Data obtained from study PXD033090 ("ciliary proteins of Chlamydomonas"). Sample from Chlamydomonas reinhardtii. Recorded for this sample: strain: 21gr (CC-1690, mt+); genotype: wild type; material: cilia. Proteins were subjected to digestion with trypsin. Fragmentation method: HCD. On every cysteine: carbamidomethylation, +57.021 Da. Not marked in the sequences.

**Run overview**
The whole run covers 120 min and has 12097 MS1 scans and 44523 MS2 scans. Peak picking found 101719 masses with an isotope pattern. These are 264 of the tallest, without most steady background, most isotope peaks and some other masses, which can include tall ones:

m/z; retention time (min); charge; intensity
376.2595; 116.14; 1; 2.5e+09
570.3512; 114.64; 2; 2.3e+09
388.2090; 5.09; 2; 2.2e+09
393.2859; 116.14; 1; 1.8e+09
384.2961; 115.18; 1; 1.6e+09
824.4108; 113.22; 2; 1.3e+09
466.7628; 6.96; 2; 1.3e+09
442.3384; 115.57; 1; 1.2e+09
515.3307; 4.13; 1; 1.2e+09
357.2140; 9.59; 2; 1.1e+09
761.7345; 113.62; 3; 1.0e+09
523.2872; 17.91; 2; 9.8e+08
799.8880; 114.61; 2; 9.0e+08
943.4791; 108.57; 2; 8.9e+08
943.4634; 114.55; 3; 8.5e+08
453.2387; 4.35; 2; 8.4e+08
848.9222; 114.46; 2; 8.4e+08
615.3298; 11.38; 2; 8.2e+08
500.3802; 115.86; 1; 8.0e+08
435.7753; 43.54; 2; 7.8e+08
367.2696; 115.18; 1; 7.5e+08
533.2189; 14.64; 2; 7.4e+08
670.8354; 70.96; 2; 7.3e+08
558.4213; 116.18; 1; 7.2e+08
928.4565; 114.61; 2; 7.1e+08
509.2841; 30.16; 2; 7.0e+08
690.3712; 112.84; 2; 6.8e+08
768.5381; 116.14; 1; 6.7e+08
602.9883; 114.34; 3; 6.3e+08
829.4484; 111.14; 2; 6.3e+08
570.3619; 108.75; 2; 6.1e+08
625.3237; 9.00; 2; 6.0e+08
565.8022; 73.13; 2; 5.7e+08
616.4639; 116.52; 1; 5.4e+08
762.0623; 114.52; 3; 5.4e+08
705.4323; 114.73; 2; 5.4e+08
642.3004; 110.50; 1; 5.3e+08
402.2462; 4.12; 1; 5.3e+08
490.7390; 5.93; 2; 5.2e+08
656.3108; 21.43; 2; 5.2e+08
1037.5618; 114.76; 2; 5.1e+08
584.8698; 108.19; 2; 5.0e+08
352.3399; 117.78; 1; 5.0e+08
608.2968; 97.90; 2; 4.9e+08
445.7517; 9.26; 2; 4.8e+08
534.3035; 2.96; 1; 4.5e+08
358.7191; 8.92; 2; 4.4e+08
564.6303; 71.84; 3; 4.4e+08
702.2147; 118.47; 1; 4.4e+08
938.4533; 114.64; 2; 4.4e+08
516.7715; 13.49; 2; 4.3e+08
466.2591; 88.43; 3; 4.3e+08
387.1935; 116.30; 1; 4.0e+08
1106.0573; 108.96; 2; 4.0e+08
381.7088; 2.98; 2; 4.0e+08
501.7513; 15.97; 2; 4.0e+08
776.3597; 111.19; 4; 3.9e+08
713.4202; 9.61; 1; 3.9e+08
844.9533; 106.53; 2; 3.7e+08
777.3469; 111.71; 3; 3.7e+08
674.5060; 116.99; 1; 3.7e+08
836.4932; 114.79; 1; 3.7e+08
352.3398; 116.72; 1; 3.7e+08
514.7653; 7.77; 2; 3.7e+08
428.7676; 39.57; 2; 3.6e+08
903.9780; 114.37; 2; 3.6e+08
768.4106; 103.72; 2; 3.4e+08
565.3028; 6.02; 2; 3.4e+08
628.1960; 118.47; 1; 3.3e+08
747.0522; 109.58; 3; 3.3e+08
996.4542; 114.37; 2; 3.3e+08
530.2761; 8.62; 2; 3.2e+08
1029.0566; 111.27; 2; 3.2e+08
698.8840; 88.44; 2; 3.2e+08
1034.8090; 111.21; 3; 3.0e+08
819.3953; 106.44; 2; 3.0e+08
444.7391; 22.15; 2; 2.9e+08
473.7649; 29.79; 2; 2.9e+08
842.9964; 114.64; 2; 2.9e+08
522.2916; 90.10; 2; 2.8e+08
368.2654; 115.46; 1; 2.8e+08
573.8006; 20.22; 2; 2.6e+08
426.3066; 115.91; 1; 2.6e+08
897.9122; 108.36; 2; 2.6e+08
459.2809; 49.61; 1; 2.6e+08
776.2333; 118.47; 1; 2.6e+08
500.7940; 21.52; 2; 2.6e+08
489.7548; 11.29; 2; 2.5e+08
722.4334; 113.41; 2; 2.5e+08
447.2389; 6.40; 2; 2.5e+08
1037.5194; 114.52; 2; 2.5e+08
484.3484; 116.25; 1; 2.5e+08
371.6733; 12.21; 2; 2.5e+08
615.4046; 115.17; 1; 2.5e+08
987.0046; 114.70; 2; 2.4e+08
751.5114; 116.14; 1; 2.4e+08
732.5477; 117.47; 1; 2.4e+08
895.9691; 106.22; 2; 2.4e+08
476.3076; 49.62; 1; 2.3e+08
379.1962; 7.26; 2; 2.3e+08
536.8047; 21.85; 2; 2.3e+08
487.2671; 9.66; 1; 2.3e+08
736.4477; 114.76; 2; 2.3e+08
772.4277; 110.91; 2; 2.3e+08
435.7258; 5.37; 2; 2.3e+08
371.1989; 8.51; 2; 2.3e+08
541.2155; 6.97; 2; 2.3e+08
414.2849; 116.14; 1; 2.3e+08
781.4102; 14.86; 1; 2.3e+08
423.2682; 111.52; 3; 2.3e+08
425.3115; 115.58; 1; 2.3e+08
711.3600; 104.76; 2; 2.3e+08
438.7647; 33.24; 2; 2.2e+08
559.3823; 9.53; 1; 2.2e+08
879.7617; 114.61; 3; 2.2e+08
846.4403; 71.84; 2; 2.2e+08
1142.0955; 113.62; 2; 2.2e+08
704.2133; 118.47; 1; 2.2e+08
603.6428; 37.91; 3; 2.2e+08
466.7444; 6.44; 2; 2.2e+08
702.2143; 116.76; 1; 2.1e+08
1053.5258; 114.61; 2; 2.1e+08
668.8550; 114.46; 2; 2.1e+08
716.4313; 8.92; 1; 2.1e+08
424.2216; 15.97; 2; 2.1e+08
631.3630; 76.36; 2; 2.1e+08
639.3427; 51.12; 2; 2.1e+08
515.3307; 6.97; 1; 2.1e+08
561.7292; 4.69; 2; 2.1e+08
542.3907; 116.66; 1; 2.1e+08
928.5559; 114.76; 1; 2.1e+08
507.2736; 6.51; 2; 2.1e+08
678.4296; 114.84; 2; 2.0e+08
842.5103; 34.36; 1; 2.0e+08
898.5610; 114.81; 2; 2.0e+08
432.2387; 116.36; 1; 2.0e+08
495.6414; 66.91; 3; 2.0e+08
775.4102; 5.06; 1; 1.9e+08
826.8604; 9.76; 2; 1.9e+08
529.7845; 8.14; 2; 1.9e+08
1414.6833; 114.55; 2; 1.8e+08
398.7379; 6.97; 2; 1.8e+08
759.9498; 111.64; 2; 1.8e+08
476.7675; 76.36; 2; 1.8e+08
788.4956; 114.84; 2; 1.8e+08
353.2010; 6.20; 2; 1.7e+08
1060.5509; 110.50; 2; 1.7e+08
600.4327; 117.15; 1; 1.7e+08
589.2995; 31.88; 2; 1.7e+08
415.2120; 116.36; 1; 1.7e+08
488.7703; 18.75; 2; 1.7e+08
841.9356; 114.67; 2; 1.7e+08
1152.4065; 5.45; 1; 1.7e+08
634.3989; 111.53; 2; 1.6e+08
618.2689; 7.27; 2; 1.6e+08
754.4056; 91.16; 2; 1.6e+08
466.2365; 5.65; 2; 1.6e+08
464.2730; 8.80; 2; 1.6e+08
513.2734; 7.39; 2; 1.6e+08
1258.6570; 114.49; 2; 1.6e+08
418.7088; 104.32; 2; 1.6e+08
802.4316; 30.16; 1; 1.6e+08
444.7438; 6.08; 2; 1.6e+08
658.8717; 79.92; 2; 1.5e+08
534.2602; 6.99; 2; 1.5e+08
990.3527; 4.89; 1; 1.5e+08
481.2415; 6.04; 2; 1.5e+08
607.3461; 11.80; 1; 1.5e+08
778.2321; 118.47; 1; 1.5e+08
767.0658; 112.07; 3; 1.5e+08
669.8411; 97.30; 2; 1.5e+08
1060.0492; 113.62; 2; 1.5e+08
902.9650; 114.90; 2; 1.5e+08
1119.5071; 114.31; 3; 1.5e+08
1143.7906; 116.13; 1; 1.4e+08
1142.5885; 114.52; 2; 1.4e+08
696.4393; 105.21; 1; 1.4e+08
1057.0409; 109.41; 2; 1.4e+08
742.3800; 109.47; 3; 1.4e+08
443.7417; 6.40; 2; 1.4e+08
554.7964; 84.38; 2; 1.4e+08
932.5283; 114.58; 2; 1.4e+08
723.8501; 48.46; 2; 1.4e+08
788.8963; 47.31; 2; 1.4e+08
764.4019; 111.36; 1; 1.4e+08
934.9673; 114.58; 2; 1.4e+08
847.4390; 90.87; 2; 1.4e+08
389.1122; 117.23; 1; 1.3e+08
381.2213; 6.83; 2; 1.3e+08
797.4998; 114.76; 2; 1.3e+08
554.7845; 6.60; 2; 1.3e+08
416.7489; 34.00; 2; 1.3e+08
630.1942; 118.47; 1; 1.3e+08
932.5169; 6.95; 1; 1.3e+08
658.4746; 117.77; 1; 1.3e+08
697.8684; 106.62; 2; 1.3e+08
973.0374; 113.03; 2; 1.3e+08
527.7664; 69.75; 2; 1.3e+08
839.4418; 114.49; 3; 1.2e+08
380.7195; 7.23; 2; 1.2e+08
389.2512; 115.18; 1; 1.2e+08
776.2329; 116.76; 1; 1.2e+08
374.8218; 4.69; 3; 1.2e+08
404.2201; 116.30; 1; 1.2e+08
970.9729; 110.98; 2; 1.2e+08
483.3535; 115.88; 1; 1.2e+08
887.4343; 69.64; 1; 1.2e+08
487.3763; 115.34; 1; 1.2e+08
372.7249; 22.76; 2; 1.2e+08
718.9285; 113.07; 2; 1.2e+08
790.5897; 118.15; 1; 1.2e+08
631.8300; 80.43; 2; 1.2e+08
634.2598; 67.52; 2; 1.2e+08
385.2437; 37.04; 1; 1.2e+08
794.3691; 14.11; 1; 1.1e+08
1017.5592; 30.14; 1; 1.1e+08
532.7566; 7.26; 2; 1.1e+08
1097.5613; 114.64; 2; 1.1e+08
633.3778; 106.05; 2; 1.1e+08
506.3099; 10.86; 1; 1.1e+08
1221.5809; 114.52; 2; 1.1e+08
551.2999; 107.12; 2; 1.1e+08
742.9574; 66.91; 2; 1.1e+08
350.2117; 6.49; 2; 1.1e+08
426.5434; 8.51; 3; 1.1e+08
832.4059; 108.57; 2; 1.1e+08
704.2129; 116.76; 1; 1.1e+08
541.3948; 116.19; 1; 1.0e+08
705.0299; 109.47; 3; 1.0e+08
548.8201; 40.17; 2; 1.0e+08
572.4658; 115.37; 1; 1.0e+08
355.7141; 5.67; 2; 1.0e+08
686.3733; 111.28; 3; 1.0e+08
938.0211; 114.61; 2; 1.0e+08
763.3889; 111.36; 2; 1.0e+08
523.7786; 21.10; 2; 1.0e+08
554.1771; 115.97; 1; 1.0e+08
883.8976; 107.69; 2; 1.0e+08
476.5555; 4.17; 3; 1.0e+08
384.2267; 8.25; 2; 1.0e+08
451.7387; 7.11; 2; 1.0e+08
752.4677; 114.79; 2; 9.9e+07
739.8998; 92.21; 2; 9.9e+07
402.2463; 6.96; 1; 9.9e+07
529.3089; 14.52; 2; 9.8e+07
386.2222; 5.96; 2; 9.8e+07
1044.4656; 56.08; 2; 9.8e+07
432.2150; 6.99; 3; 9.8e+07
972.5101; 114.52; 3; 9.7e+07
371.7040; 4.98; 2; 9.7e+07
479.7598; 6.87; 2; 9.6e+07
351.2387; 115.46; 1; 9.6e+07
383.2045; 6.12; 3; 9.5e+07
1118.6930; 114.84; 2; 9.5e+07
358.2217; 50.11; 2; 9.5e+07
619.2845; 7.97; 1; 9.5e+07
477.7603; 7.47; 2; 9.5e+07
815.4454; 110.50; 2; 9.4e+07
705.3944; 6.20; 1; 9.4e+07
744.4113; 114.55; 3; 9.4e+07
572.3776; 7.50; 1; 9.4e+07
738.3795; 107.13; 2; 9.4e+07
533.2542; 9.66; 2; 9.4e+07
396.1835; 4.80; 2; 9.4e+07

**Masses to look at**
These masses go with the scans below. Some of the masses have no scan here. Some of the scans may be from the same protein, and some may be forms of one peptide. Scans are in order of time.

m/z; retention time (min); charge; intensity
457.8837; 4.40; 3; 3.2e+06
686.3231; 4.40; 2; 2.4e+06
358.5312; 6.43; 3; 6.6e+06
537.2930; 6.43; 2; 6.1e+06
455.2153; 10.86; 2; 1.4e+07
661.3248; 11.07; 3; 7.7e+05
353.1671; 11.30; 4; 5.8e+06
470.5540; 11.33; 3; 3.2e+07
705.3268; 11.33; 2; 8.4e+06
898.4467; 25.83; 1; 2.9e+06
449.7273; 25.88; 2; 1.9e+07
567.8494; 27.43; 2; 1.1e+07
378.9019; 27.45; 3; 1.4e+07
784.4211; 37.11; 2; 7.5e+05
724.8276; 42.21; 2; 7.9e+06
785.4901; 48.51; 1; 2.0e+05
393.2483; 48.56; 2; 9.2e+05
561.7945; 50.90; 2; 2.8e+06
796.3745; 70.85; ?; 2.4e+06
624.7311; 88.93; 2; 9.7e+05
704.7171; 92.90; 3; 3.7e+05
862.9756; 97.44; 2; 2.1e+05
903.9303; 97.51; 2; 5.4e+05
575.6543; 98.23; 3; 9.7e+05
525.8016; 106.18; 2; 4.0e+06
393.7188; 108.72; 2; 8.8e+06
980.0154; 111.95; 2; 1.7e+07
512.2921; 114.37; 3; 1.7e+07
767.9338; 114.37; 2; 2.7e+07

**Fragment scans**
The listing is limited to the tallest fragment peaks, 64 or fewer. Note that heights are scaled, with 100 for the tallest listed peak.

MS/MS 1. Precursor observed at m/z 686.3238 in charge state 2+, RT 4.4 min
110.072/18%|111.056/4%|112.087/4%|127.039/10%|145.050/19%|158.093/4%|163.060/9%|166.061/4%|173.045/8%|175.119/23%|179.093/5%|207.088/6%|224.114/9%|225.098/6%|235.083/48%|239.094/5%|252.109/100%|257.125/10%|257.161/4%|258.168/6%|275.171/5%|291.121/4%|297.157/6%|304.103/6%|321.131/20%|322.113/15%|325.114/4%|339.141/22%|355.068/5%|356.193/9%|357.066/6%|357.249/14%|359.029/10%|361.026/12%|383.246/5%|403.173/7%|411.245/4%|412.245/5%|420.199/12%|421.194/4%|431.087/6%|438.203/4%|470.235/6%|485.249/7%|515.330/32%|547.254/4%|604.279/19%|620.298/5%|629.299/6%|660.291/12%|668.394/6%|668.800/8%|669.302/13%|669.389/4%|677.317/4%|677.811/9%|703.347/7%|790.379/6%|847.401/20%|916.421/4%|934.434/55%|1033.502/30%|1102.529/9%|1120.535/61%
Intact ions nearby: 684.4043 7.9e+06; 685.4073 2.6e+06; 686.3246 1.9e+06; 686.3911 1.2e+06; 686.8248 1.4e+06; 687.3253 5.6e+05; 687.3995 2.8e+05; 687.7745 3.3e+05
Peptide call: NHSVSGSVGGGGGGSR (very strong)
Source protein: Uncharacterized protein (CHLRE_10g432770v5, A0A2K3D9Z2)
Fragment annotation:
| m/z | ion |
|---|---|
| 110.072 | Imm-H |
| 112.087 | Imm-R-NH3 |
| 158.093 | y1-NH3 |
| 175.119 | y1 |
| 207.088 | internal-HS-H2O |
| 224.114 | a2 |
| 225.098 | internal-HS |
| 235.083 | b2-NH3 |
| 252.109 | b2 |
| 321.131 | b3-H2O |
| 322.113 | b3-NH3 |
| 339.141 | b3 |
| 420.199 | b4-H2O |
| 547.254 | y7 |
| 604.279 | y8 |
| 620.298 | y15-H2O(2+) |
| 629.299 | y15(2+) |
| 677.317 | precursor-H2O(2+) |
| 677.811 | precursor-NH3(2+) |
| 703.347 | y9 |
| 790.379 | y10 |
| 847.401 | y11 |
| 916.421 | y12-H2O |
| 934.434 | y12 |
| 1033.502 | y13 |
| 1102.529 | y14-H2O |
| 1120.535 | y14 |

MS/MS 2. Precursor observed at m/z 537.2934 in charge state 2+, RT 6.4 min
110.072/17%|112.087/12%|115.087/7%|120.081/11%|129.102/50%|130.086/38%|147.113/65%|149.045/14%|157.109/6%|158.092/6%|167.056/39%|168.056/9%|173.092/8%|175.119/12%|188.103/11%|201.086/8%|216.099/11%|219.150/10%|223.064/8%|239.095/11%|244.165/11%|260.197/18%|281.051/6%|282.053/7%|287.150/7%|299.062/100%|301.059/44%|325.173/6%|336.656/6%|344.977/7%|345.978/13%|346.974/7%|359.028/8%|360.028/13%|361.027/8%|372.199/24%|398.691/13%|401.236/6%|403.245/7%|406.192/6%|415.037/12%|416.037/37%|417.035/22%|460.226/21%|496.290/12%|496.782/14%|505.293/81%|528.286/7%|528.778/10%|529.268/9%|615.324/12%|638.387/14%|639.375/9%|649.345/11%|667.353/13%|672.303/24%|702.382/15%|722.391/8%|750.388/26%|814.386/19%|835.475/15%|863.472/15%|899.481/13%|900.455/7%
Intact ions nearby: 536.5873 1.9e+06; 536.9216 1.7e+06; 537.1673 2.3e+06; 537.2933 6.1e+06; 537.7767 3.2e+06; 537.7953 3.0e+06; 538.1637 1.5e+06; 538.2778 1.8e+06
Peptide call: NTRPPTM(ox)IK (very strong)
Source protein: Uncharacterized protein (CHLRE_04g216203v5, A0A2K3DTN6)
Fragment annotation:
| m/z | ion |
|---|---|
| 112.087 | Imm-R-NH3 |
| 129.102 | y1-H2O |
| 130.086 | y1-NH3 |
| 147.113 | y1 |
| 188.103 | a2 |
| 216.099 | b2 |
| 260.197 | y2 |
| 325.173 | b6-H2O(2+) |
| 372.199 | b3 |
| 398.691 | b7-H2O(2+) |
| 505.293 | precursor-CH4SO(2+) |
| 528.286 | precursor-H2O(2+) |
| 528.778 | precursor-NH3(2+) |
| 638.387 | y6-CH4SO |
| 649.345 | b6-H2O |
| 667.353 | b6 |
| 702.382 | y6 |
| 750.388 | b7-CH4SO |
| 814.386 | b7 |
| 863.472 | b8-CH4SO |
Likely interfering peptide: VFRPDGNGGR (2+), giving y1 175.119, b3 403.245, y5 460.226, b5 615.324, y7 672.303

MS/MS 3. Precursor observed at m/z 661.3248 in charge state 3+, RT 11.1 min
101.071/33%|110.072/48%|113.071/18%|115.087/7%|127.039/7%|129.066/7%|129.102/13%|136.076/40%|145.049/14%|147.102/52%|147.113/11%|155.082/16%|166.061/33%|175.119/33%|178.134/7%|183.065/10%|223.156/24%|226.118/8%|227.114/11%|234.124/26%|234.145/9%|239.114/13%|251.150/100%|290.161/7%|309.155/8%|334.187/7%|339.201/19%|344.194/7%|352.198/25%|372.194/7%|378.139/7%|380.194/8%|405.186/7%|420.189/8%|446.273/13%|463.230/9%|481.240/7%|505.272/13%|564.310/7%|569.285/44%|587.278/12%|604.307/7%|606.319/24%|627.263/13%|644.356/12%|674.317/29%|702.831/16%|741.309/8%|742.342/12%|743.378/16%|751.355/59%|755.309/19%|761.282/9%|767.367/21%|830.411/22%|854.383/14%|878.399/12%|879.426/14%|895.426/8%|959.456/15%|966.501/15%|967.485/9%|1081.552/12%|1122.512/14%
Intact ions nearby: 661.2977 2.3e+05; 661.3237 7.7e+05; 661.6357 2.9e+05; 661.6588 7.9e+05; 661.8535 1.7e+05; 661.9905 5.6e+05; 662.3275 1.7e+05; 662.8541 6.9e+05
Peptide call: LHTEPGPGAYESHTTTQR (strong)
Source protein: Uncharacterized protein (CHLRE_10g432770v5, A0A2K3D9Z2)
Fragment annotation:
| m/z | ion |
|---|---|
| 101.071 | Imm-Q |
| 110.072 | Imm-H |
| 129.066 | internal-GA |
| 136.076 | Imm-Y |
| 155.082 | internal-PG |
| 175.119 | y1 |
| 223.156 | a2 |
| 226.118 | internal-PGA |
| 239.114 | internal-HT |
| 251.150 | b2 |
| 309.155 | b6-H2O(2+) |
| 334.187 | b3-H2O |
| 352.198 | b3 |
| 372.194 | y6(2+) |
| 380.194 | internal-PGPGA |
| 463.230 | b4-H2O |
| 481.240 | b4 |
| 505.272 | y4 |
| 606.319 | y5 |
| 674.317 | y12(2+) |
| 702.831 | y13(2+) |
| 743.378 | y6 |
| 751.355 | y14(2+) |
| 830.411 | y7 |
| 959.456 | y8 |
| 1122.512 | y9 |

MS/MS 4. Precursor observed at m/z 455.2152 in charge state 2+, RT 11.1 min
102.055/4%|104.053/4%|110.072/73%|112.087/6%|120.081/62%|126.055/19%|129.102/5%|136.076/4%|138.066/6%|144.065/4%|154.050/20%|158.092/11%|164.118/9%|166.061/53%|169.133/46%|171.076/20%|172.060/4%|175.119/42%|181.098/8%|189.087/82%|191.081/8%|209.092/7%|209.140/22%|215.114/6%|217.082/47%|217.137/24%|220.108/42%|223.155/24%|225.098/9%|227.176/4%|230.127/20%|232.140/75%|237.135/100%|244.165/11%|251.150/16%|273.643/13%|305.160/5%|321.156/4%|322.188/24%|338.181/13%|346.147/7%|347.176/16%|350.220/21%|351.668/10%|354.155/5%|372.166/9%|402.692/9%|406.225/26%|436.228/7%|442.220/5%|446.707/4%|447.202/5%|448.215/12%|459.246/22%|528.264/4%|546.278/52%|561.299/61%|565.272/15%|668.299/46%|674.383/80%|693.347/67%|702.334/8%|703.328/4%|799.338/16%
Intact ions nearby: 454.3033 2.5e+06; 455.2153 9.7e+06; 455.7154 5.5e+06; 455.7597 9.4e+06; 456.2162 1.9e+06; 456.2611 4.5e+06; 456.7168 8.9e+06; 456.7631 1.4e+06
Peptide call: SEFSHFR (very strong)
Source protein: Uncharacterized protein (CHLRE_04g216203v5, A0A2K3DTN6)
Fragment annotation:
| m/z | ion |
|---|---|
| 102.055 | Imm-E |
| 110.072 | Imm-H |
| 112.087 | Imm-R-NH3 |
| 120.081 | Imm-F |
| 158.092 | y1-NH3 |
| 175.119 | y1 |
| 189.087 | a2 |
| 217.082 | b2 |
| 273.643 | y4(2+) |
| 305.160 | y2-NH3 |
| 322.188 | y2 |
| 347.176 | y5(2+) |
| 354.155 | internal-FSH-H2O |
| 372.166 | internal-FSH |
| 402.692 | y6-H2O(2+) |
| 442.220 | y3-NH3 |
| 459.246 | y3 |
| 528.264 | y4-H2O |
| 546.278 | y4 |
| 693.347 | y5 |

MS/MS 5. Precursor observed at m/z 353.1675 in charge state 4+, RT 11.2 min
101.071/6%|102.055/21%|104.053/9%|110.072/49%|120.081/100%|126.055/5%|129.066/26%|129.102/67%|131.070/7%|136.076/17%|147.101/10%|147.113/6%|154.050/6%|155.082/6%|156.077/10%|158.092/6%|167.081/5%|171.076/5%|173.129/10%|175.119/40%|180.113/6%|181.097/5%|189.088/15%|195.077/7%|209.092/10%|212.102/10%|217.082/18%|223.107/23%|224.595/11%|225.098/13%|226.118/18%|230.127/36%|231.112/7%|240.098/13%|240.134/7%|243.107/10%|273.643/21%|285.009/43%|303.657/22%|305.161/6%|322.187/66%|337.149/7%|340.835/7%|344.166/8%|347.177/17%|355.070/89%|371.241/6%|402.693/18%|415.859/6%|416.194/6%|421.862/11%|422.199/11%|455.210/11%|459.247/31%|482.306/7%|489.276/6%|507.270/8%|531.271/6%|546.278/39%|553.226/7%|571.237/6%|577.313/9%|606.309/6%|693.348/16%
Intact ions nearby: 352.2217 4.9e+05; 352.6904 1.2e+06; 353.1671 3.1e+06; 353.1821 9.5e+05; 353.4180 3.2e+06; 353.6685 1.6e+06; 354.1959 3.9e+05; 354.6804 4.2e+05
Against scan 4, this peptide measures about 500.23 Da heavier. The peaks in common include that scan's y1, y2, y3, y4, y4(2+), y5 and y5(2+).
Peptide call: EQDKSEFSHFR (very strong)
Source protein: Uncharacterized protein (CHLRE_04g216203v5, A0A2K3DTN6)
Fragment annotation:
| m/z | ion |
|---|---|
| 101.071 | Imm-Q |
| 102.055 | a1 |
| 110.072 | Imm-H |
| 120.081 | Imm-F |
| 158.092 | y1-NH3 |
| 175.119 | y1 |
| 189.088 | internal-SE-CO |
| 217.082 | internal-SE |
| 225.098 | internal-SH |
| 230.127 | y3(2+) |
| 240.098 | b2-H2O |
| 273.643 | y4(2+) |
| 305.161 | y2-NH3 |
| 322.187 | y2 |
| 347.177 | y5(2+) |
| 402.693 | y6-H2O(2+) |
| 455.210 | y7(2+) |
| 459.247 | y3 |
| 546.278 | y4 |
| 571.237 | b5-NH3 |
| 693.348 | y5 |

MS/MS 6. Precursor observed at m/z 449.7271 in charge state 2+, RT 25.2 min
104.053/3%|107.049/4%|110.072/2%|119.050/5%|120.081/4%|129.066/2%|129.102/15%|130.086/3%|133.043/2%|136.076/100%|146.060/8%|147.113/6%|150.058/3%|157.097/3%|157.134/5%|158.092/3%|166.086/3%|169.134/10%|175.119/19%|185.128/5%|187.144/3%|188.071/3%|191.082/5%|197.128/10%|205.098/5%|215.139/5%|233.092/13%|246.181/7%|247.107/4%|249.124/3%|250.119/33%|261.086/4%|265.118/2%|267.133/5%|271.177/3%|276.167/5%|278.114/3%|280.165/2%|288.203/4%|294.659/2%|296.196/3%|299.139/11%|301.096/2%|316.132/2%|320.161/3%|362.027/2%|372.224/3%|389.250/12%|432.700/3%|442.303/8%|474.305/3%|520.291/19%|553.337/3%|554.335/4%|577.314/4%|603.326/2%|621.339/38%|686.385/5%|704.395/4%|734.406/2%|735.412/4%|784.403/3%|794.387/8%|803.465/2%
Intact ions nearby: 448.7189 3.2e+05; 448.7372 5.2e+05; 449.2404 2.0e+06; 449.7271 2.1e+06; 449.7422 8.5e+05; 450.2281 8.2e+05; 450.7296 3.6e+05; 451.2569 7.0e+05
Peptide call: NYTMTIR (very strong)
Source protein: Uncharacterized protein (CHLRE_04g216203v5, A0A2K3DTN6)
Fragment annotation:
| m/z | ion |
|---|---|
| 104.053 | Imm-M |
| 136.076 | Imm-Y |
| 158.092 | y1-NH3 |
| 175.119 | y1 |
| 187.144 | internal-TI-CO |
| 197.128 | internal-TI-H2O |
| 215.139 | internal-TI |
| 247.107 | internal-YT-H2O |
| 250.119 | a2 |
| 261.086 | b2-NH3 |
| 265.118 | internal-YT |
| 271.177 | y2-NH3 |
| 278.114 | b2 |
| 288.203 | y2 |
| 372.224 | y3-NH3 |
| 389.250 | y3 |
| 520.291 | y4 |
| 603.326 | y5-H2O |
| 621.339 | y5 |
| 784.403 | y6 |

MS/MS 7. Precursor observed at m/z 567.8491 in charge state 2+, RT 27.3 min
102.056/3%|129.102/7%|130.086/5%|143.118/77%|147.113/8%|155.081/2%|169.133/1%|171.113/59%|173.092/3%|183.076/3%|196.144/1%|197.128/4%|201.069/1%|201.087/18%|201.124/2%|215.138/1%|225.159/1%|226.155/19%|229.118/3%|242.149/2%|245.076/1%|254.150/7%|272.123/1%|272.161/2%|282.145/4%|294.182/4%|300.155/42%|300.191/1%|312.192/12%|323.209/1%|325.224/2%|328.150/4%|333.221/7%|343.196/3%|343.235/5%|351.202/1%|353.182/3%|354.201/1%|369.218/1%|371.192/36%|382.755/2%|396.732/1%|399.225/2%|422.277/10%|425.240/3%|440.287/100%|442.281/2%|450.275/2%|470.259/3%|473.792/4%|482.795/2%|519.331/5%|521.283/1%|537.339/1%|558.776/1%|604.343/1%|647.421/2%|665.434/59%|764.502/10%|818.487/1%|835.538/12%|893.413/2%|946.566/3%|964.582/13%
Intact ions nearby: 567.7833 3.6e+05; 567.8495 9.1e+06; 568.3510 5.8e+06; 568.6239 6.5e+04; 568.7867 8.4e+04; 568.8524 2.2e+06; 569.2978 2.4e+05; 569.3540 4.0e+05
Peptide call: AVEAVPKPPVK (very strong)
Source protein: Flagellar radial spoke protein 3 (RSP3, P12759)
Fragment annotation:
| m/z | ion |
|---|---|
| 102.056 | Imm-E |
| 129.102 | y1-H2O |
| 130.086 | y1-NH3 |
| 143.118 | a2 |
| 147.113 | y1 |
| 169.133 | internal-VP-CO |
| 171.113 | b2 |
| 173.092 | internal-EA-CO |
| 183.076 | internal-EA-H2O |
| 197.128 | internal-VP |
| 201.087 | internal-EA |
| 201.124 | internal-VE-CO |
| 226.155 | internal-PK |
| 229.118 | internal-VE |
| 272.161 | a3 |
| 282.145 | b3-H2O |
| 294.182 | internal-PPV |
| 300.155 | b3 |
| 323.209 | internal-PKP |
| 325.224 | y3-H2O |
| 333.221 | y6(2+) |
| 343.196 | a4 |
| 343.235 | y3 |
| 353.182 | b4-H2O |
| 371.192 | b4 |
| 382.755 | y7(2+) |
| 396.732 | b8(2+) |
| 399.225 | internal-VEAV |
| 422.277 | y4-H2O |
| 440.287 | y4 |
| 470.259 | b5 |
| 473.792 | y9-H2O(2+) |
| 482.795 | y9(2+) |
| 519.331 | internal-PKPPV |
| 665.434 | y6 |
| 764.502 | y7 |
| 835.538 | y8 |
| 946.566 | y9-H2O |
| 964.582 | y9 |

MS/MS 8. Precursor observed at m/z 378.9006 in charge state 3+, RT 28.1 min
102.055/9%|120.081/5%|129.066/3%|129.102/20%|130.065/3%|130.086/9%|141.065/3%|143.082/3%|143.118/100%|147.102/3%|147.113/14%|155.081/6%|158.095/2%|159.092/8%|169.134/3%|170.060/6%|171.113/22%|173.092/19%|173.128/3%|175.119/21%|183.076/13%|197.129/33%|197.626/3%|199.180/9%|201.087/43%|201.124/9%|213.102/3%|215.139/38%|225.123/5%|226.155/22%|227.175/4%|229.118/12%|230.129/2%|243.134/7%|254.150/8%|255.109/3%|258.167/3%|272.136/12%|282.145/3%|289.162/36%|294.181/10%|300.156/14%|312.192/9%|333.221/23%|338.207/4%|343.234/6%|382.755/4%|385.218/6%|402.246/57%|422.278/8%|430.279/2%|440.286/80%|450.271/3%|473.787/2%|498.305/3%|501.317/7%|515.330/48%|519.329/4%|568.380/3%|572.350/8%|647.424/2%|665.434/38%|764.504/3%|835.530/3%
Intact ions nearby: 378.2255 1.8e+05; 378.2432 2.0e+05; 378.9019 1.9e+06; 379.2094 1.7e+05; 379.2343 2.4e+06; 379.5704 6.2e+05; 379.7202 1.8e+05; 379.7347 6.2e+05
The same neutral mass as scan 7, at another charge. Shared peaks include that scan's b3, y1, y3, y4, y6, y6(2+), y7 and y7(2+).
Peptide call: AVEAVPKPPVK (very strong)
Source protein: Flagellar radial spoke protein 3 (RSP3, P12759)
Fragment annotation:
| m/z | ion |
|---|---|
| 102.055 | Imm-E |
| 129.102 | y1-H2O |
| 130.086 | y1-NH3 |
| 143.118 | a2 |
| 147.113 | y1 |
| 171.113 | b2 |
| 282.145 | b3-H2O |
| 294.181 | internal-PPV |
| 300.156 | b3 |
| 333.221 | y6(2+) |
| 343.234 | y3 |
| 382.755 | y7(2+) |
| 422.278 | y4-H2O |
| 440.286 | y4 |
| 473.787 | y9-H2O(2+) |
| 519.329 | internal-PKPPV |
| 568.380 | y5 |
| 665.434 | y6 |
| 764.504 | y7 |

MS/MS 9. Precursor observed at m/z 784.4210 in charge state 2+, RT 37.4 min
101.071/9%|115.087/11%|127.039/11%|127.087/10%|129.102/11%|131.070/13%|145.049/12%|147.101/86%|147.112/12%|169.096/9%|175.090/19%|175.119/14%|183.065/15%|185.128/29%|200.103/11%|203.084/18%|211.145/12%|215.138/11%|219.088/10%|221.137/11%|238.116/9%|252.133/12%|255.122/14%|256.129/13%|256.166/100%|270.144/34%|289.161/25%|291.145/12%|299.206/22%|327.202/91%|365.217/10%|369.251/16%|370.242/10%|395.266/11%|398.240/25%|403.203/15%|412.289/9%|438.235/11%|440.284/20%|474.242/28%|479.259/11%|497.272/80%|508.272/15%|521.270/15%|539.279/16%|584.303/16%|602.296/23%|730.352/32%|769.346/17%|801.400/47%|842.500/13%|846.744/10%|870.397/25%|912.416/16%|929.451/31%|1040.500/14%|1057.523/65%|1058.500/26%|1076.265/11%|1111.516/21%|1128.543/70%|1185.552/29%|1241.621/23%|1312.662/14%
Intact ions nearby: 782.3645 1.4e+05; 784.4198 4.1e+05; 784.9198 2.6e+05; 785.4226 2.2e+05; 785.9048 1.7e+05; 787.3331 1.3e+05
Peptide call: AAIALAQQAQQANNR (very strong)
Source protein: Uncharacterized protein (CHLRE_10g432770v5, A0A2K3D9Z2)
Fragment annotation:
| m/z | ion |
|---|---|
| 101.071 | Imm-Q |
| 115.087 | a2 |
| 175.119 | y1 |
| 185.128 | internal-AI |
| 200.103 | internal-AQ |
| 256.166 | b3 |
| 289.161 | y2 |
| 299.206 | a4 |
| 327.202 | b4 |
| 369.251 | internal-AIAL |
| 403.203 | y3 |
| 412.289 | a5 |
| 440.284 | b5 |
| 474.242 | y4 |
| 602.296 | y5 |
| 730.352 | y6 |
| 801.400 | y7 |
| 912.416 | y8-NH3 |
| 929.451 | y8 |
| 1040.500 | y9-NH3 |
| 1057.523 | y9 |
| 1111.516 | y10-NH3 |
| 1128.543 | y10 |
| 1241.621 | y11 |
| 1312.662 | y12 |

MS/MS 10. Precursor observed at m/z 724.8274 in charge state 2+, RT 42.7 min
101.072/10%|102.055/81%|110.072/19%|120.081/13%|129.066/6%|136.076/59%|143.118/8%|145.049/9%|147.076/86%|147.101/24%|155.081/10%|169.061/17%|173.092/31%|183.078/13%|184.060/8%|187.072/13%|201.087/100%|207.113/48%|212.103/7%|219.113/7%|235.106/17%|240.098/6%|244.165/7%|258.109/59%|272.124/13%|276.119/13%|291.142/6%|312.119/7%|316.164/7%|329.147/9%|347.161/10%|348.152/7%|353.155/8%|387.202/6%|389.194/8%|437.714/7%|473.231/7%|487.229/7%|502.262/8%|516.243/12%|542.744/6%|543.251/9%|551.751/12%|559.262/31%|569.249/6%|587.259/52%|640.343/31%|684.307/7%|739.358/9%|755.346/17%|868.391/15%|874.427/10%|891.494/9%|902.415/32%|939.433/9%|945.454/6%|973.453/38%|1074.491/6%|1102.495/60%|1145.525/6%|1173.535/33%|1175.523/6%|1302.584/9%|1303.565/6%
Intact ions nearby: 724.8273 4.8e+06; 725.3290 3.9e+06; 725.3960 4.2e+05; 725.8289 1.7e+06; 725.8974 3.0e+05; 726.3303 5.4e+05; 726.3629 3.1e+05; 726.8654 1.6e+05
Peptide call: AYTNHPAFAEAEGA (very strong)
Source protein: Flagellar radial spoke protein 3 (RSP3, P12759)
Fragment annotation:
| m/z | ion |
|---|---|
| 102.055 | Imm-E |
| 110.072 | Imm-H |
| 120.081 | Imm-F |
| 129.066 | y2-H2O |
| 136.076 | Imm-Y |
| 147.076 | y2 |
| 169.061 | internal-EG-H2O |
| 173.092 | internal-AE-CO |
| 183.078 | internal-AE-H2O |
| 187.072 | internal-EG |
| 201.087 | internal-AE |
| 207.113 | a2 |
| 219.113 | internal-AF |
| 235.106 | b2 |
| 258.109 | y3-H2O |
| 272.124 | internal-AEA |
| 276.119 | y3 |
| 316.164 | internal-PAF |
| 329.147 | y4-H2O |
| 353.155 | internal-TNH |
| 387.202 | internal-PAFA |
| 487.229 | b9(2+) |
| 516.243 | internal-PAFAE |
| 542.744 | b10-H2O(2+) |
| 551.751 | b10(2+) |
| 559.262 | a5 |
| 569.249 | b5-H2O |
| 587.259 | b5 |
| 684.307 | b6 |
| 755.346 | b7 |
| 874.427 | a8 |
| 902.415 | b8 |
| 945.454 | a9 |
| 973.453 | b9 |
| 1102.495 | b10 |
| 1173.535 | b11 |
| 1302.584 | b12 |

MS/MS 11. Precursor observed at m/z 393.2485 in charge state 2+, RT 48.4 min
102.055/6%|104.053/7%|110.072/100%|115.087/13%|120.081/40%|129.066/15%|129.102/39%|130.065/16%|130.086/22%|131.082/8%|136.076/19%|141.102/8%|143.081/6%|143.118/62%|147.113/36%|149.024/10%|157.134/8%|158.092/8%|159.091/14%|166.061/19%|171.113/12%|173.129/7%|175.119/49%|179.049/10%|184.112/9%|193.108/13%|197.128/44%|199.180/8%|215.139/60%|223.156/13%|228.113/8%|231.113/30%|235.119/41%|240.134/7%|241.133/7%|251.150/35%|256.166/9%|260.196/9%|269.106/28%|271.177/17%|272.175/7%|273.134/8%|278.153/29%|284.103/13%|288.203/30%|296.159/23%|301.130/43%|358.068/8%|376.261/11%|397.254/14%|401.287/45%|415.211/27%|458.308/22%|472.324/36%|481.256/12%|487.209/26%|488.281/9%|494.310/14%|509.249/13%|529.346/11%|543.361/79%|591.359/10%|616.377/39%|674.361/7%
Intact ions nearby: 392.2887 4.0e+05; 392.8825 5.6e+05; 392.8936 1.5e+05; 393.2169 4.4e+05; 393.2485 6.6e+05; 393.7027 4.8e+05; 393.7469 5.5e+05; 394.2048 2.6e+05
Peptide call: EIAALIR (strong)
Source protein: Uncharacterized protein (CHLRE_10g432770v5, A0A2K3D9Z2)
Fragment annotation:
| m/z | ion |
|---|---|
| 102.055 | a1 |
| 158.092 | y1-NH3 |
| 175.119 | y1 |
| 215.139 | a2 |
| 256.166 | internal-IAA |
| 271.177 | y2-NH3 |
| 288.203 | y2 |
| 296.159 | b3-H2O |
| 401.287 | y3 |
| 472.324 | y4 |
| 543.361 | y5 |
Likely interfering peptide: YHWVPPHLK (3+), giving y1 147.113, y2 260.196, b2 301.130, y3 397.254, b3 487.209, y4 494.310, y5 591.359

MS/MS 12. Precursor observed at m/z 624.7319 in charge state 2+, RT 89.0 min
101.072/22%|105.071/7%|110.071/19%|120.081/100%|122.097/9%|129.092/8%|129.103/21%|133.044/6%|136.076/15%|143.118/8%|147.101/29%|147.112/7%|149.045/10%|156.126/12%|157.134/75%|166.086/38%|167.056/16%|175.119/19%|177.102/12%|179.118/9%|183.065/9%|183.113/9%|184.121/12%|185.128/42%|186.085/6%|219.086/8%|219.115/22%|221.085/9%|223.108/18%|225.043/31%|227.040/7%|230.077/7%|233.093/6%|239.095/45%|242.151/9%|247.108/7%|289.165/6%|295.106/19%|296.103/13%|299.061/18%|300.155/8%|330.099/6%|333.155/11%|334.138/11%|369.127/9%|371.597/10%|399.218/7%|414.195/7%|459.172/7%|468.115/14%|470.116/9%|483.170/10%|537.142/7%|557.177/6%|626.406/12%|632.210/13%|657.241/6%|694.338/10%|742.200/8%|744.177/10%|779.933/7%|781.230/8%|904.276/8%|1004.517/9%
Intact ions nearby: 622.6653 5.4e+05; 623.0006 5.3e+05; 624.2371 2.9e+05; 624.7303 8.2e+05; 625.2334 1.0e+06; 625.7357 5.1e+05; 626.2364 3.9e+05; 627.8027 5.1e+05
Peptide call: unassigned

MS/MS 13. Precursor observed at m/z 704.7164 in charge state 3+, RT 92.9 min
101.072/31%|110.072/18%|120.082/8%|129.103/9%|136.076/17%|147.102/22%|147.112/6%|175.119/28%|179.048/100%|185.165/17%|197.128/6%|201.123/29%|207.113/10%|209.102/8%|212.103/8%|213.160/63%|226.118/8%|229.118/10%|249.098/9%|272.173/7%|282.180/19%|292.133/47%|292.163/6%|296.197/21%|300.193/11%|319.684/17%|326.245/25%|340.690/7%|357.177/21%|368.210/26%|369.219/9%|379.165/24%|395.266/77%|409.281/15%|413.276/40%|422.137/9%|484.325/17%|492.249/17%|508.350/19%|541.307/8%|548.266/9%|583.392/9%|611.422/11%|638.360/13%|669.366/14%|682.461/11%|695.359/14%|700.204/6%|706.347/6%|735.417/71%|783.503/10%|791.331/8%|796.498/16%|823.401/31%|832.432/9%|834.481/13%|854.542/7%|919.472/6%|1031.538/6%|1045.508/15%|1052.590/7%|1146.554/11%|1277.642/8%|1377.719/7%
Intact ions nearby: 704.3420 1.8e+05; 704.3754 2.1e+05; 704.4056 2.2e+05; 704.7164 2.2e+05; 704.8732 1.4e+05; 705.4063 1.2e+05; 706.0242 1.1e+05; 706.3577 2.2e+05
Peptide call: RGTAPSVYGTSSLVPPTAPPR picked at isotope +1 (strong)
Source protein: Uncharacterized protein (CHLRE_10g432770v5, A0A2K3D9Z2)
Fragment annotation:
| m/z | ion |
|---|---|
| 136.076 | Imm-Y |
| 175.119 | y1 |
| 272.173 | y2 |
| 282.180 | internal-SLV-H2O |
| 300.193 | internal-SLV |
| 319.684 | y6(2+) |
| 357.177 | internal-TAPS |
| 368.210 | y7(2+) |
| 369.219 | y3 |
| 541.307 | y5 |
| 638.360 | y6 |
| 669.366 | b7 |
| 735.417 | y7 |
| 832.432 | b8 |
| 834.481 | y8 |
| 1146.554 | b12-H2O |
| 1277.642 | b13 |

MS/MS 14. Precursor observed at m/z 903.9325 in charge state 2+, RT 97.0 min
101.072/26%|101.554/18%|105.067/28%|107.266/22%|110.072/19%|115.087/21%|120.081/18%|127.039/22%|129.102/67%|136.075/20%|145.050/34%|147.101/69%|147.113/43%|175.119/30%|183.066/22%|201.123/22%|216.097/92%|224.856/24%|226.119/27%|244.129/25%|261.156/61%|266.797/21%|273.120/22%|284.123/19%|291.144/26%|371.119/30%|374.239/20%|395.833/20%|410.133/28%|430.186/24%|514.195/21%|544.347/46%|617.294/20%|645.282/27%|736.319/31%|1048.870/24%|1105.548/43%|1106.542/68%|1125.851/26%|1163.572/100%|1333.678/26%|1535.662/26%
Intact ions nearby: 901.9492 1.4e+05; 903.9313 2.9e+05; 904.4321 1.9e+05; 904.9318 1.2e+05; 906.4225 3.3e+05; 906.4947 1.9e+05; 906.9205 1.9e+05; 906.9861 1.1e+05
Peptide call: SQGDSGLGPGEYDGLLNK (strong)
Source protein: Uncharacterized protein (CHLRE_10g432770v5, A0A2K3D9Z2)
Fragment annotation:
| m/z | ion |
|---|---|
| 101.072 | Imm-Q |
| 129.102 | y1-H2O |
| 136.075 | Imm-Y |
| 147.113 | y1 |
| 216.097 | b2 |
| 244.129 | y2-NH3 |
| 261.156 | y2 |
| 273.120 | b3 |
| 284.123 | internal-PGE |
| 371.119 | b4-NH3 |
| 374.239 | y3 |
| 514.195 | b6-H2O |
| 544.347 | y5 |
| 645.282 | b7 |
| 1105.548 | y10 |

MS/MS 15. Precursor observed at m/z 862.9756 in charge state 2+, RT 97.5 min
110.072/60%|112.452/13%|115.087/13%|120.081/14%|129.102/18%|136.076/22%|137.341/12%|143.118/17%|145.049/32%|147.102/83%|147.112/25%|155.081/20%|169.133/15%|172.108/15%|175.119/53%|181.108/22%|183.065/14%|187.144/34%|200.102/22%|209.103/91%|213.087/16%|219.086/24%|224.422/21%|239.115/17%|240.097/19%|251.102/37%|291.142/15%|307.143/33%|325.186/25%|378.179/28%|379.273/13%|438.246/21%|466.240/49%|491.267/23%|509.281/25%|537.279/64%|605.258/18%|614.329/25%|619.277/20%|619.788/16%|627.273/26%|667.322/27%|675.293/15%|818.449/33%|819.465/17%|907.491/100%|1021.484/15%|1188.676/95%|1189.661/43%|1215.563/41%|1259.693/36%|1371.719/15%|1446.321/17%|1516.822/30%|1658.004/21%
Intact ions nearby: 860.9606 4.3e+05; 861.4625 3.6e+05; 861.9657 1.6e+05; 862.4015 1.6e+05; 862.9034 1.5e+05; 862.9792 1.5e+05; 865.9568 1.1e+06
Peptide call: HASGLAPLAPPVPNEVR (strong)
Source protein: Uncharacterized protein (CHLRE_10g432770v5, A0A2K3D9Z2)
Fragment annotation:
| m/z | ion |
|---|---|
| 110.072 | Imm-H |
| 175.119 | y1 |
| 181.108 | a2 |
| 209.103 | b2 |
| 438.246 | a5 |
| 466.240 | b5 |
| 509.281 | a6 |
| 537.279 | b6 |
| 614.329 | y5 |
| 818.449 | b9 |
| 907.491 | y8 |
| 1188.676 | y11 |
| 1259.693 | y12 |
| 1516.822 | y15 |

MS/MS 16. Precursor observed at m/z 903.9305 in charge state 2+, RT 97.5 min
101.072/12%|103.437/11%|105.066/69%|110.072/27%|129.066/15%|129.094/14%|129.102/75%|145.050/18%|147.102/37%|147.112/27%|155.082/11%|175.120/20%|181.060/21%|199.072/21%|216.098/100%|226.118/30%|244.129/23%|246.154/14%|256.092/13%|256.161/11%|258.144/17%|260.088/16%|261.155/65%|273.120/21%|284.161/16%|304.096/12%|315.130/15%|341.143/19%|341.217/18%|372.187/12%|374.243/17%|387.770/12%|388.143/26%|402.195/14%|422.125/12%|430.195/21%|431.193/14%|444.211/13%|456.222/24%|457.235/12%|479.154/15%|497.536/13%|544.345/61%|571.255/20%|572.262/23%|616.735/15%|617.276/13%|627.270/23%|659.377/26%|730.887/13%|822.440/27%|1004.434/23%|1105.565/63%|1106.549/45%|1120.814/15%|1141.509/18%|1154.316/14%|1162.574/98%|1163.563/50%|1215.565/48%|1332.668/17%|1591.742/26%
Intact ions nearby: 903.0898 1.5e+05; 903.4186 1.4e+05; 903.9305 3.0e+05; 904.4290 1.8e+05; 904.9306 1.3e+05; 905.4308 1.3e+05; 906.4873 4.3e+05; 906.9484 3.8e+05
The same precursor as scan 14. Recurring here: scan 14's b2, b3, y1, y2, y3, y5 and y10.
Peptide call: SQGDSGLGPGEYDGLLNK (very strong)
Source protein: Uncharacterized protein (CHLRE_10g432770v5, A0A2K3D9Z2)
Fragment annotation:
| m/z | ion |
|---|---|
| 101.072 | Imm-Q |
| 129.102 | y1-H2O |
| 147.112 | y1 |
| 155.082 | internal-GP |
| 199.072 | b2-NH3 |
| 216.098 | b2 |
| 244.129 | y2-NH3 |
| 256.092 | b3-NH3 |
| 258.144 | internal-SGL |
| 260.088 | internal-GDS |
| 261.155 | y2 |
| 273.120 | b3 |
| 341.143 | internal-GPGE |
| 341.217 | internal-LLN |
| 374.243 | y3 |
| 388.143 | b4 |
| 544.345 | y5 |
| 627.270 | b7-H2O |
| 659.377 | y6 |
| 822.440 | y7 |
| 1105.565 | y10 |
| 1162.574 | y11 |
| 1332.668 | y13 |
| 1591.742 | y16 |

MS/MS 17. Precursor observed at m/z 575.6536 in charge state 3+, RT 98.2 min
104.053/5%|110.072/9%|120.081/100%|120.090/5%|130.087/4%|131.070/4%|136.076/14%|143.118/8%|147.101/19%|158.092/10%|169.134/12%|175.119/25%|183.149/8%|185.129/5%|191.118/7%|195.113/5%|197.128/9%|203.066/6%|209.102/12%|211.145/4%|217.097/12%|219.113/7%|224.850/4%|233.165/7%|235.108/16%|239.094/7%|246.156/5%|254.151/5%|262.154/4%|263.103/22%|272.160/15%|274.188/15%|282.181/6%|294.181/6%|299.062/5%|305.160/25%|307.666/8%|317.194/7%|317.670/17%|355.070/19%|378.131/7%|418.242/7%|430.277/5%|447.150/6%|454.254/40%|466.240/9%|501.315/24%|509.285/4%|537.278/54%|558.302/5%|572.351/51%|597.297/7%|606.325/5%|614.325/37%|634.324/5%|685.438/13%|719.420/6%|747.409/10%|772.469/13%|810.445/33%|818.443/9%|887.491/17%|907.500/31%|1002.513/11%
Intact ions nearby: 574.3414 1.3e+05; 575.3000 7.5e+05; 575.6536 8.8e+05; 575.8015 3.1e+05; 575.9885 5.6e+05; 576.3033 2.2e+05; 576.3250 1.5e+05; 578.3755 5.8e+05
The same neutral mass as scan 15, in a different charge state. Shared peaks include that scan's b2, b5, b6, b9, y1, y5 and y8.
Peptide call: HASGLAPLAPPVPNEVR (very strong)
Source protein: Uncharacterized protein (CHLRE_10g432770v5, A0A2K3D9Z2)
Fragment annotation:
| m/z | ion |
|---|---|
| 110.072 | Imm-H |
| 158.092 | y1-NH3 |
| 175.119 | y1 |
| 209.102 | b2 |
| 274.188 | y2 |
| 282.181 | internal-LAP |
| 294.181 | internal-PPV |
| 307.666 | y5(2+) |
| 317.670 | b7(2+) |
| 454.254 | y8(2+) |
| 466.240 | b5 |
| 509.285 | a6 |
| 537.278 | b6 |
| 597.297 | y5-NH3 |
| 614.325 | y5 |
| 634.324 | b7 |
| 719.420 | a8 |
| 747.409 | b8 |
| 810.445 | y7 |
| 818.443 | b9 |
| 907.500 | y8 |
Likely interfering peptide: FDDSLAALAAR (2+), giving y2 246.156, b2 263.103, y3 317.194, b3 378.131, y4 430.277, y5 501.315, y6 572.351, y7 685.438, y8 772.469, y9 887.491

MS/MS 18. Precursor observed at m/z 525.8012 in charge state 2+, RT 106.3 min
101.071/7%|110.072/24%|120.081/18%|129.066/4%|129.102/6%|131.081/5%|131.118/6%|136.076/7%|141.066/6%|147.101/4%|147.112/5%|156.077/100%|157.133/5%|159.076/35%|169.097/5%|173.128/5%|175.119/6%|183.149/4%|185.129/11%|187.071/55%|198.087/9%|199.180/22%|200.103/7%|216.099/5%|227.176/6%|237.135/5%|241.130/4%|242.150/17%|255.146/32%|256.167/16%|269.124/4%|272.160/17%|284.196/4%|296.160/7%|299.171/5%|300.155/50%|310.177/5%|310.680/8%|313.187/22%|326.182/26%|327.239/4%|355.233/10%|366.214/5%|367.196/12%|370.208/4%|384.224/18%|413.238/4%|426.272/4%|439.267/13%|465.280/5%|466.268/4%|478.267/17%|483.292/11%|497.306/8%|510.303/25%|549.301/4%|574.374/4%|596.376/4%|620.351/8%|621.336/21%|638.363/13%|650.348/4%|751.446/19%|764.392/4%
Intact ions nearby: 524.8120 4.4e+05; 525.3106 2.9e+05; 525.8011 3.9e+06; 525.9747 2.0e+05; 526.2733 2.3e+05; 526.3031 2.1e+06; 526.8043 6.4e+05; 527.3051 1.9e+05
Peptide call: DAIIQALAVH (very strong)
Source protein: Flagellar radial spoke protein 3 (RSP3, P12759)
Fragment annotation:
| m/z | ion |
|---|---|
| 101.071 | Imm-Q |
| 110.072 | Imm-H |
| 156.077 | y1 |
| 157.133 | internal-AI-CO |
| 159.076 | a2 |
| 185.129 | internal-AI |
| 187.071 | b2 |
| 199.180 | internal-II-CO |
| 200.103 | internal-QA |
| 227.176 | internal-II |
| 237.135 | y2-H2O |
| 242.150 | internal-IQ |
| 255.146 | y2 |
| 256.167 | internal-ALA |
| 272.160 | a3 |
| 284.196 | internal-LAV |
| 300.155 | b3 |
| 313.187 | internal-IQA |
| 326.182 | y3 |
| 355.233 | internal-IIQ |
| 384.224 | internal-QALA |
| 413.238 | b4 |
| 426.272 | internal-AIIQ |
| 439.267 | y4 |
| 510.303 | y5 |
| 621.336 | y6-NH3 |
| 638.363 | y6 |
| 751.446 | y7 |

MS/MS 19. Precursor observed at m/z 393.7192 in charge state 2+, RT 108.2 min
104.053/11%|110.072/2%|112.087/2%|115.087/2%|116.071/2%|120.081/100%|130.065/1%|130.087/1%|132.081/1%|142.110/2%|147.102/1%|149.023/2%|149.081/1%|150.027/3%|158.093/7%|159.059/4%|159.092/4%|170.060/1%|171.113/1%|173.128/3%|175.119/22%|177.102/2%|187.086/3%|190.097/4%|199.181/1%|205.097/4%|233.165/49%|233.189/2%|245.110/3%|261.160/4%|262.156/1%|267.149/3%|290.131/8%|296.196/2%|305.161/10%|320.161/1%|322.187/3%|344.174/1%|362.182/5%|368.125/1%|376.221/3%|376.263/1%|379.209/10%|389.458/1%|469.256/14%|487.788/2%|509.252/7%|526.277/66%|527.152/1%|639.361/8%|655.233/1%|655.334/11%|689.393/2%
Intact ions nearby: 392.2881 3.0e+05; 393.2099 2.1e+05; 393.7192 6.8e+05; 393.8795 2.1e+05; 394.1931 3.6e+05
Peptide call: unidentified

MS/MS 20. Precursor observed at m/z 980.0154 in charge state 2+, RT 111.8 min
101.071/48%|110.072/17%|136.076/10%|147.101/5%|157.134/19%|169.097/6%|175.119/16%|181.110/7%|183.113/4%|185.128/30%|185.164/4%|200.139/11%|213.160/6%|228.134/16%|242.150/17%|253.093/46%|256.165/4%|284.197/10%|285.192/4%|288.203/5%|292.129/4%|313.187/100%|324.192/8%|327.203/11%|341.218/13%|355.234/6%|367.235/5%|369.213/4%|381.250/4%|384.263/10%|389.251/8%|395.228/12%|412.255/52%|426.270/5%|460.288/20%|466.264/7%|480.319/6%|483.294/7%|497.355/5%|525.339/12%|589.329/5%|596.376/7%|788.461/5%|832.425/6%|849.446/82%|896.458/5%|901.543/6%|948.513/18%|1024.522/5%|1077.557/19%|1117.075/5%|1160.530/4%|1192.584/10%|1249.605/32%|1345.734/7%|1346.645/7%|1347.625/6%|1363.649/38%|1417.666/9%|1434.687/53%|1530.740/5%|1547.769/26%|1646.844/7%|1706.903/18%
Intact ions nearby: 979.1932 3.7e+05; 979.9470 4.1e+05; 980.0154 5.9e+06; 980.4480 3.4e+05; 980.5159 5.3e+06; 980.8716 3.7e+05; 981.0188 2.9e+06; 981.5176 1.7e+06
Peptide call: ALQVLANGDEVPYEATLR (very strong)
Source protein: Uncharacterized protein (CHLRE_04g216203v5, A0A2K3DTN6)
Fragment annotation:
| m/z | ion |
|---|---|
| 101.071 | Imm-Q |
| 136.076 | Imm-Y |
| 157.134 | a2 |
| 175.119 | y1 |
| 185.128 | b2 |
| 185.164 | internal-VL-CO |
| 200.139 | internal-QV-CO |
| 213.160 | internal-VL |
| 228.134 | internal-QV |
| 242.150 | internal-LQ |
| 284.197 | internal-VLA |
| 285.192 | a3 |
| 288.203 | y2 |
| 313.187 | b3 |
| 341.218 | internal-LQV |
| 384.263 | a4 |
| 389.251 | y3 |
| 395.228 | b4-NH3 |
| 412.255 | b4 |
| 460.288 | y4 |
| 525.339 | b5 |
| 589.329 | y5 |
| 596.376 | b6 |
| 832.425 | y7-NH3 |
| 849.446 | y7 |
| 948.513 | y8 |
| 1077.557 | y9 |
| 1192.584 | y10 |
| 1249.605 | y11 |
| 1363.649 | y12 |
| 1417.666 | y13-NH3 |
| 1434.687 | y13 |
| 1530.740 | y14-NH3 |
| 1547.769 | y14 |
| 1646.844 | y15 |

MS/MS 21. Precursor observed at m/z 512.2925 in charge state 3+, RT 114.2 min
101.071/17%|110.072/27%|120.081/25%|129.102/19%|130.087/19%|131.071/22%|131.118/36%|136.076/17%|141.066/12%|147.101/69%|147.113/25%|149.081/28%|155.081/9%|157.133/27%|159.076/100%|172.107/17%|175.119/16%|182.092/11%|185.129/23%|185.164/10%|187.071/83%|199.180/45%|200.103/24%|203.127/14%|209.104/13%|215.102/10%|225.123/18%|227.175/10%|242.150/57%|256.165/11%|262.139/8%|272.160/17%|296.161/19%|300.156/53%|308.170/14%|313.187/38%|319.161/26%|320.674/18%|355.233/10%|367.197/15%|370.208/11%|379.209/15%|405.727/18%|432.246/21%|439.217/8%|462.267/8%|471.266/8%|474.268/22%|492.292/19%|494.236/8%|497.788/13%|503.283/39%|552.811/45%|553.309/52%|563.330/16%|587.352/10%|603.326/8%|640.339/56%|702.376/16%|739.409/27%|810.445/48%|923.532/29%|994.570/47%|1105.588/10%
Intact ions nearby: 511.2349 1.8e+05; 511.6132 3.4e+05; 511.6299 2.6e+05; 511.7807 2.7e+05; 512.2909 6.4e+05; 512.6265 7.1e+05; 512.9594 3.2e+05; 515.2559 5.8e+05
Compared with scan 18, this peptide measures about 484.27 Da heavier. Shared peaks include scan 18's b2 and b3. Moved by the same mass: scan 18's y1 to 640.339 (y6 here), y2 to 739.409 (y7 here), y3 to 810.445 (y8 here), y4 to 923.532 (y9 here), y5 to 994.570 (y10 here).
Peptide call: DAIIQALAVHALGDK (very strong)
Source protein: Flagellar radial spoke protein 3 (RSP3, P12759)
Fragment annotation:
| m/z | ion |
|---|---|
| 101.071 | Imm-Q |
| 110.072 | Imm-H |
| 129.102 | y1-H2O |
| 130.087 | y1-NH3 |
| 147.113 | y1 |
| 157.133 | internal-AI-CO |
| 159.076 | a2 |
| 172.107 | internal-QA-CO |
| 185.129 | internal-AI |
| 187.071 | b2 |
| 199.180 | internal-II-CO |
| 200.103 | internal-QA |
| 209.104 | internal-HA |
| 227.175 | internal-II |
| 242.150 | internal-IQ |
| 256.165 | internal-ALA |
| 262.139 | y2 |
| 272.160 | a3 |
| 300.156 | b3 |
| 308.170 | internal-AVH |
| 313.187 | internal-IQA |
| 319.161 | y3 |
| 320.674 | y6(2+) |
| 355.233 | internal-IIQ |
| 370.208 | y7(2+) |
| 379.209 | internal-AVHA |
| 405.727 | y8(2+) |
| 432.246 | y4 |
| 462.267 | y9(2+) |
| 497.788 | y10(2+) |
| 503.283 | y5 |
| 552.811 | y11-H2O(2+) |
| 553.309 | y11-NH3(2+) |
| 640.339 | y6 |
| 739.409 | y7 |
| 810.445 | y8 |
| 923.532 | y9 |
| 994.570 | y10 |

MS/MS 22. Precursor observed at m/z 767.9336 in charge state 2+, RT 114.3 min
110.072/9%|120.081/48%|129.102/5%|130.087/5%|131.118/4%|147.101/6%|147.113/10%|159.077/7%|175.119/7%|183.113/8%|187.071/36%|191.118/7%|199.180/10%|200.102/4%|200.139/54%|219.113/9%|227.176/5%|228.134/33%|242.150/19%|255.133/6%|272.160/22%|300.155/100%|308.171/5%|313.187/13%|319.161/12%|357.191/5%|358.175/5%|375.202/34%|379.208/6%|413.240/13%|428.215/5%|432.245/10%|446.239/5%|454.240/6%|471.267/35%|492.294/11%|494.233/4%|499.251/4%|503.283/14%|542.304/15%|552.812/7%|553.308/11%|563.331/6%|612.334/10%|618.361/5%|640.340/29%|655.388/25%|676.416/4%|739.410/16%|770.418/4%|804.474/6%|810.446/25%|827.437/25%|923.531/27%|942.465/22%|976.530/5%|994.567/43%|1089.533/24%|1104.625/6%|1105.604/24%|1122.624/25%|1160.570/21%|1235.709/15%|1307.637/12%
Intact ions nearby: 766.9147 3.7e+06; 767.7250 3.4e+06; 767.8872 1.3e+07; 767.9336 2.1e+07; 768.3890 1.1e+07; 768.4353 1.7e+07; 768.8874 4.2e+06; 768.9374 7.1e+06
The same neutral mass as scan 21, in a different charge state and at about the same time. Recurring here: that scan's y3, y4, y5, y6, y7, y8, y9 and y10.
Peptide call: DAIIQALAVHALGDK (very strong)
Source protein: Flagellar radial spoke protein 3 (RSP3, P12759)
Fragment annotation:
| m/z | ion |
|---|---|
| 110.072 | Imm-H |
| 129.102 | y1-H2O |
| 130.087 | y1-NH3 |
| 147.113 | y1 |
| 159.077 | a2 |
| 187.071 | b2 |
| 199.180 | internal-II-CO |
| 200.102 | internal-QA |
| 227.176 | internal-II |
| 242.150 | internal-IQ |
| 272.160 | a3 |
| 300.155 | b3 |
| 308.171 | internal-AVH |
| 313.187 | internal-IQA |
| 319.161 | y3 |
| 379.208 | internal-AVHA |
| 413.240 | b4 |
| 432.245 | y4 |
| 503.283 | y5 |
| 552.812 | y11-H2O(2+) |
| 553.308 | y11-NH3(2+) |
| 612.334 | b6 |
| 618.361 | y12(2+) |
| 640.340 | y6 |
| 739.410 | y7 |
| 810.446 | y8 |
| 923.531 | y9 |
| 994.567 | y10 |
| 1104.625 | y11-H2O |
| 1105.604 | y11-NH3 |
| 1122.624 | y11 |
| 1235.709 | y12 |
Likely interfering peptide: NLFAFDGDLAPGAAR (2+), giving y1 175.119, b2 228.134, b3 375.202, b4 446.239, y5 471.267, y6 542.304, y7 655.388, y8 770.418, y9 827.437, y10 942.465, y11 1089.533, y12 1160.570, y13 1307.637

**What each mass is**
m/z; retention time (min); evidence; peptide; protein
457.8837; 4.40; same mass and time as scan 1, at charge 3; NHSVSGSVGGGGGGSR; Uncharacterized protein (A0A2K3D9Z2)
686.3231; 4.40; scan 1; NHSVSGSVGGGGGGSR; Uncharacterized protein (A0A2K3D9Z2)
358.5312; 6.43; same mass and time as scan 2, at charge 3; NTRPPTM(ox)IK; Uncharacterized protein (A0A2K3DTN6)
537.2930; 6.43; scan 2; NTRPPTM(ox)IK; Uncharacterized protein (A0A2K3DTN6)
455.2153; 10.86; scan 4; SEFSHFR; Uncharacterized protein (A0A2K3DTN6)
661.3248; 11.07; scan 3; LHTEPGPGAYESHTTTQR; Uncharacterized protein (A0A2K3D9Z2)
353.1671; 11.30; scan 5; EQDKSEFSHFR; Uncharacterized protein (A0A2K3DTN6)
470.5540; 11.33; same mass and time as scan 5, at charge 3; EQDKSEFSHFR; Uncharacterized protein (A0A2K3DTN6)
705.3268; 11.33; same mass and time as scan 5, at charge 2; EQDKSEFSHFR; Uncharacterized protein (A0A2K3DTN6)
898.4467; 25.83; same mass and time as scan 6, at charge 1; NYTMTIR; Uncharacterized protein (A0A2K3DTN6)
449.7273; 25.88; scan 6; NYTMTIR; Uncharacterized protein (A0A2K3DTN6)
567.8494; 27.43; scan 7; AVEAVPKPPVK; RSP3
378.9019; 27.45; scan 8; AVEAVPKPPVK; RSP3
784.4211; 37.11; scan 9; AAIALAQQAQQANNR; Uncharacterized protein (A0A2K3D9Z2)
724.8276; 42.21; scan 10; AYTNHPAFAEAEGA; RSP3
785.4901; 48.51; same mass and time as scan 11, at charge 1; EIAALIR; Uncharacterized protein (A0A2K3D9Z2)
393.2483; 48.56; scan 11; EIAALIR; Uncharacterized protein (A0A2K3D9Z2)
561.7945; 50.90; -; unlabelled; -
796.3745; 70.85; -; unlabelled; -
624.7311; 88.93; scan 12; unlabelled; -
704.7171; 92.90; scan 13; RGTAPSVYGTSSLVPPTAPPR picked at isotope +1; Uncharacterized protein (A0A2K3D9Z2)
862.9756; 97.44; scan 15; HASGLAPLAPPVPNEVR; Uncharacterized protein (A0A2K3D9Z2)
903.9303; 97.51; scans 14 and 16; SQGDSGLGPGEYDGLLNK; Uncharacterized protein (A0A2K3D9Z2)
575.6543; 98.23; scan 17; HASGLAPLAPPVPNEVR; Uncharacterized protein (A0A2K3D9Z2)
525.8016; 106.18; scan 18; DAIIQALAVH; RSP3
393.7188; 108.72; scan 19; unlabelled; -
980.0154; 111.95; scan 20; ALQVLANGDEVPYEATLR; Uncharacterized protein (A0A2K3DTN6)
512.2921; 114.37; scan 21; DAIIQALAVHALGDK; RSP3
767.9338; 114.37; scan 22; DAIIQALAVHALGDK; RSP3

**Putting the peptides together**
- Scans 1, 3, 9, 11, 13, 14, 15, 16 and 17: 7 peptides of Uncharacterized protein (CHLRE_10g432770v5, A0A2K3D9Z2). These scans cover residues 84-121, 133-150, 180-204, 292-307 and 549-563 of its 573 residues.
- Scans 2, 4, 5, 6 and 20: 5 peptides of Uncharacterized protein (CHLRE_04g216203v5, A0A2K3DTN6). These scans cover residues 9-53 of its 87 residues.
- Scans 7, 8, 10, 18, 21 and 22: 4 peptides of Flagellar radial spoke protein 3 (RSP3, P12759). These scans cover residues 458-468 and 488-516 of its 516 residues.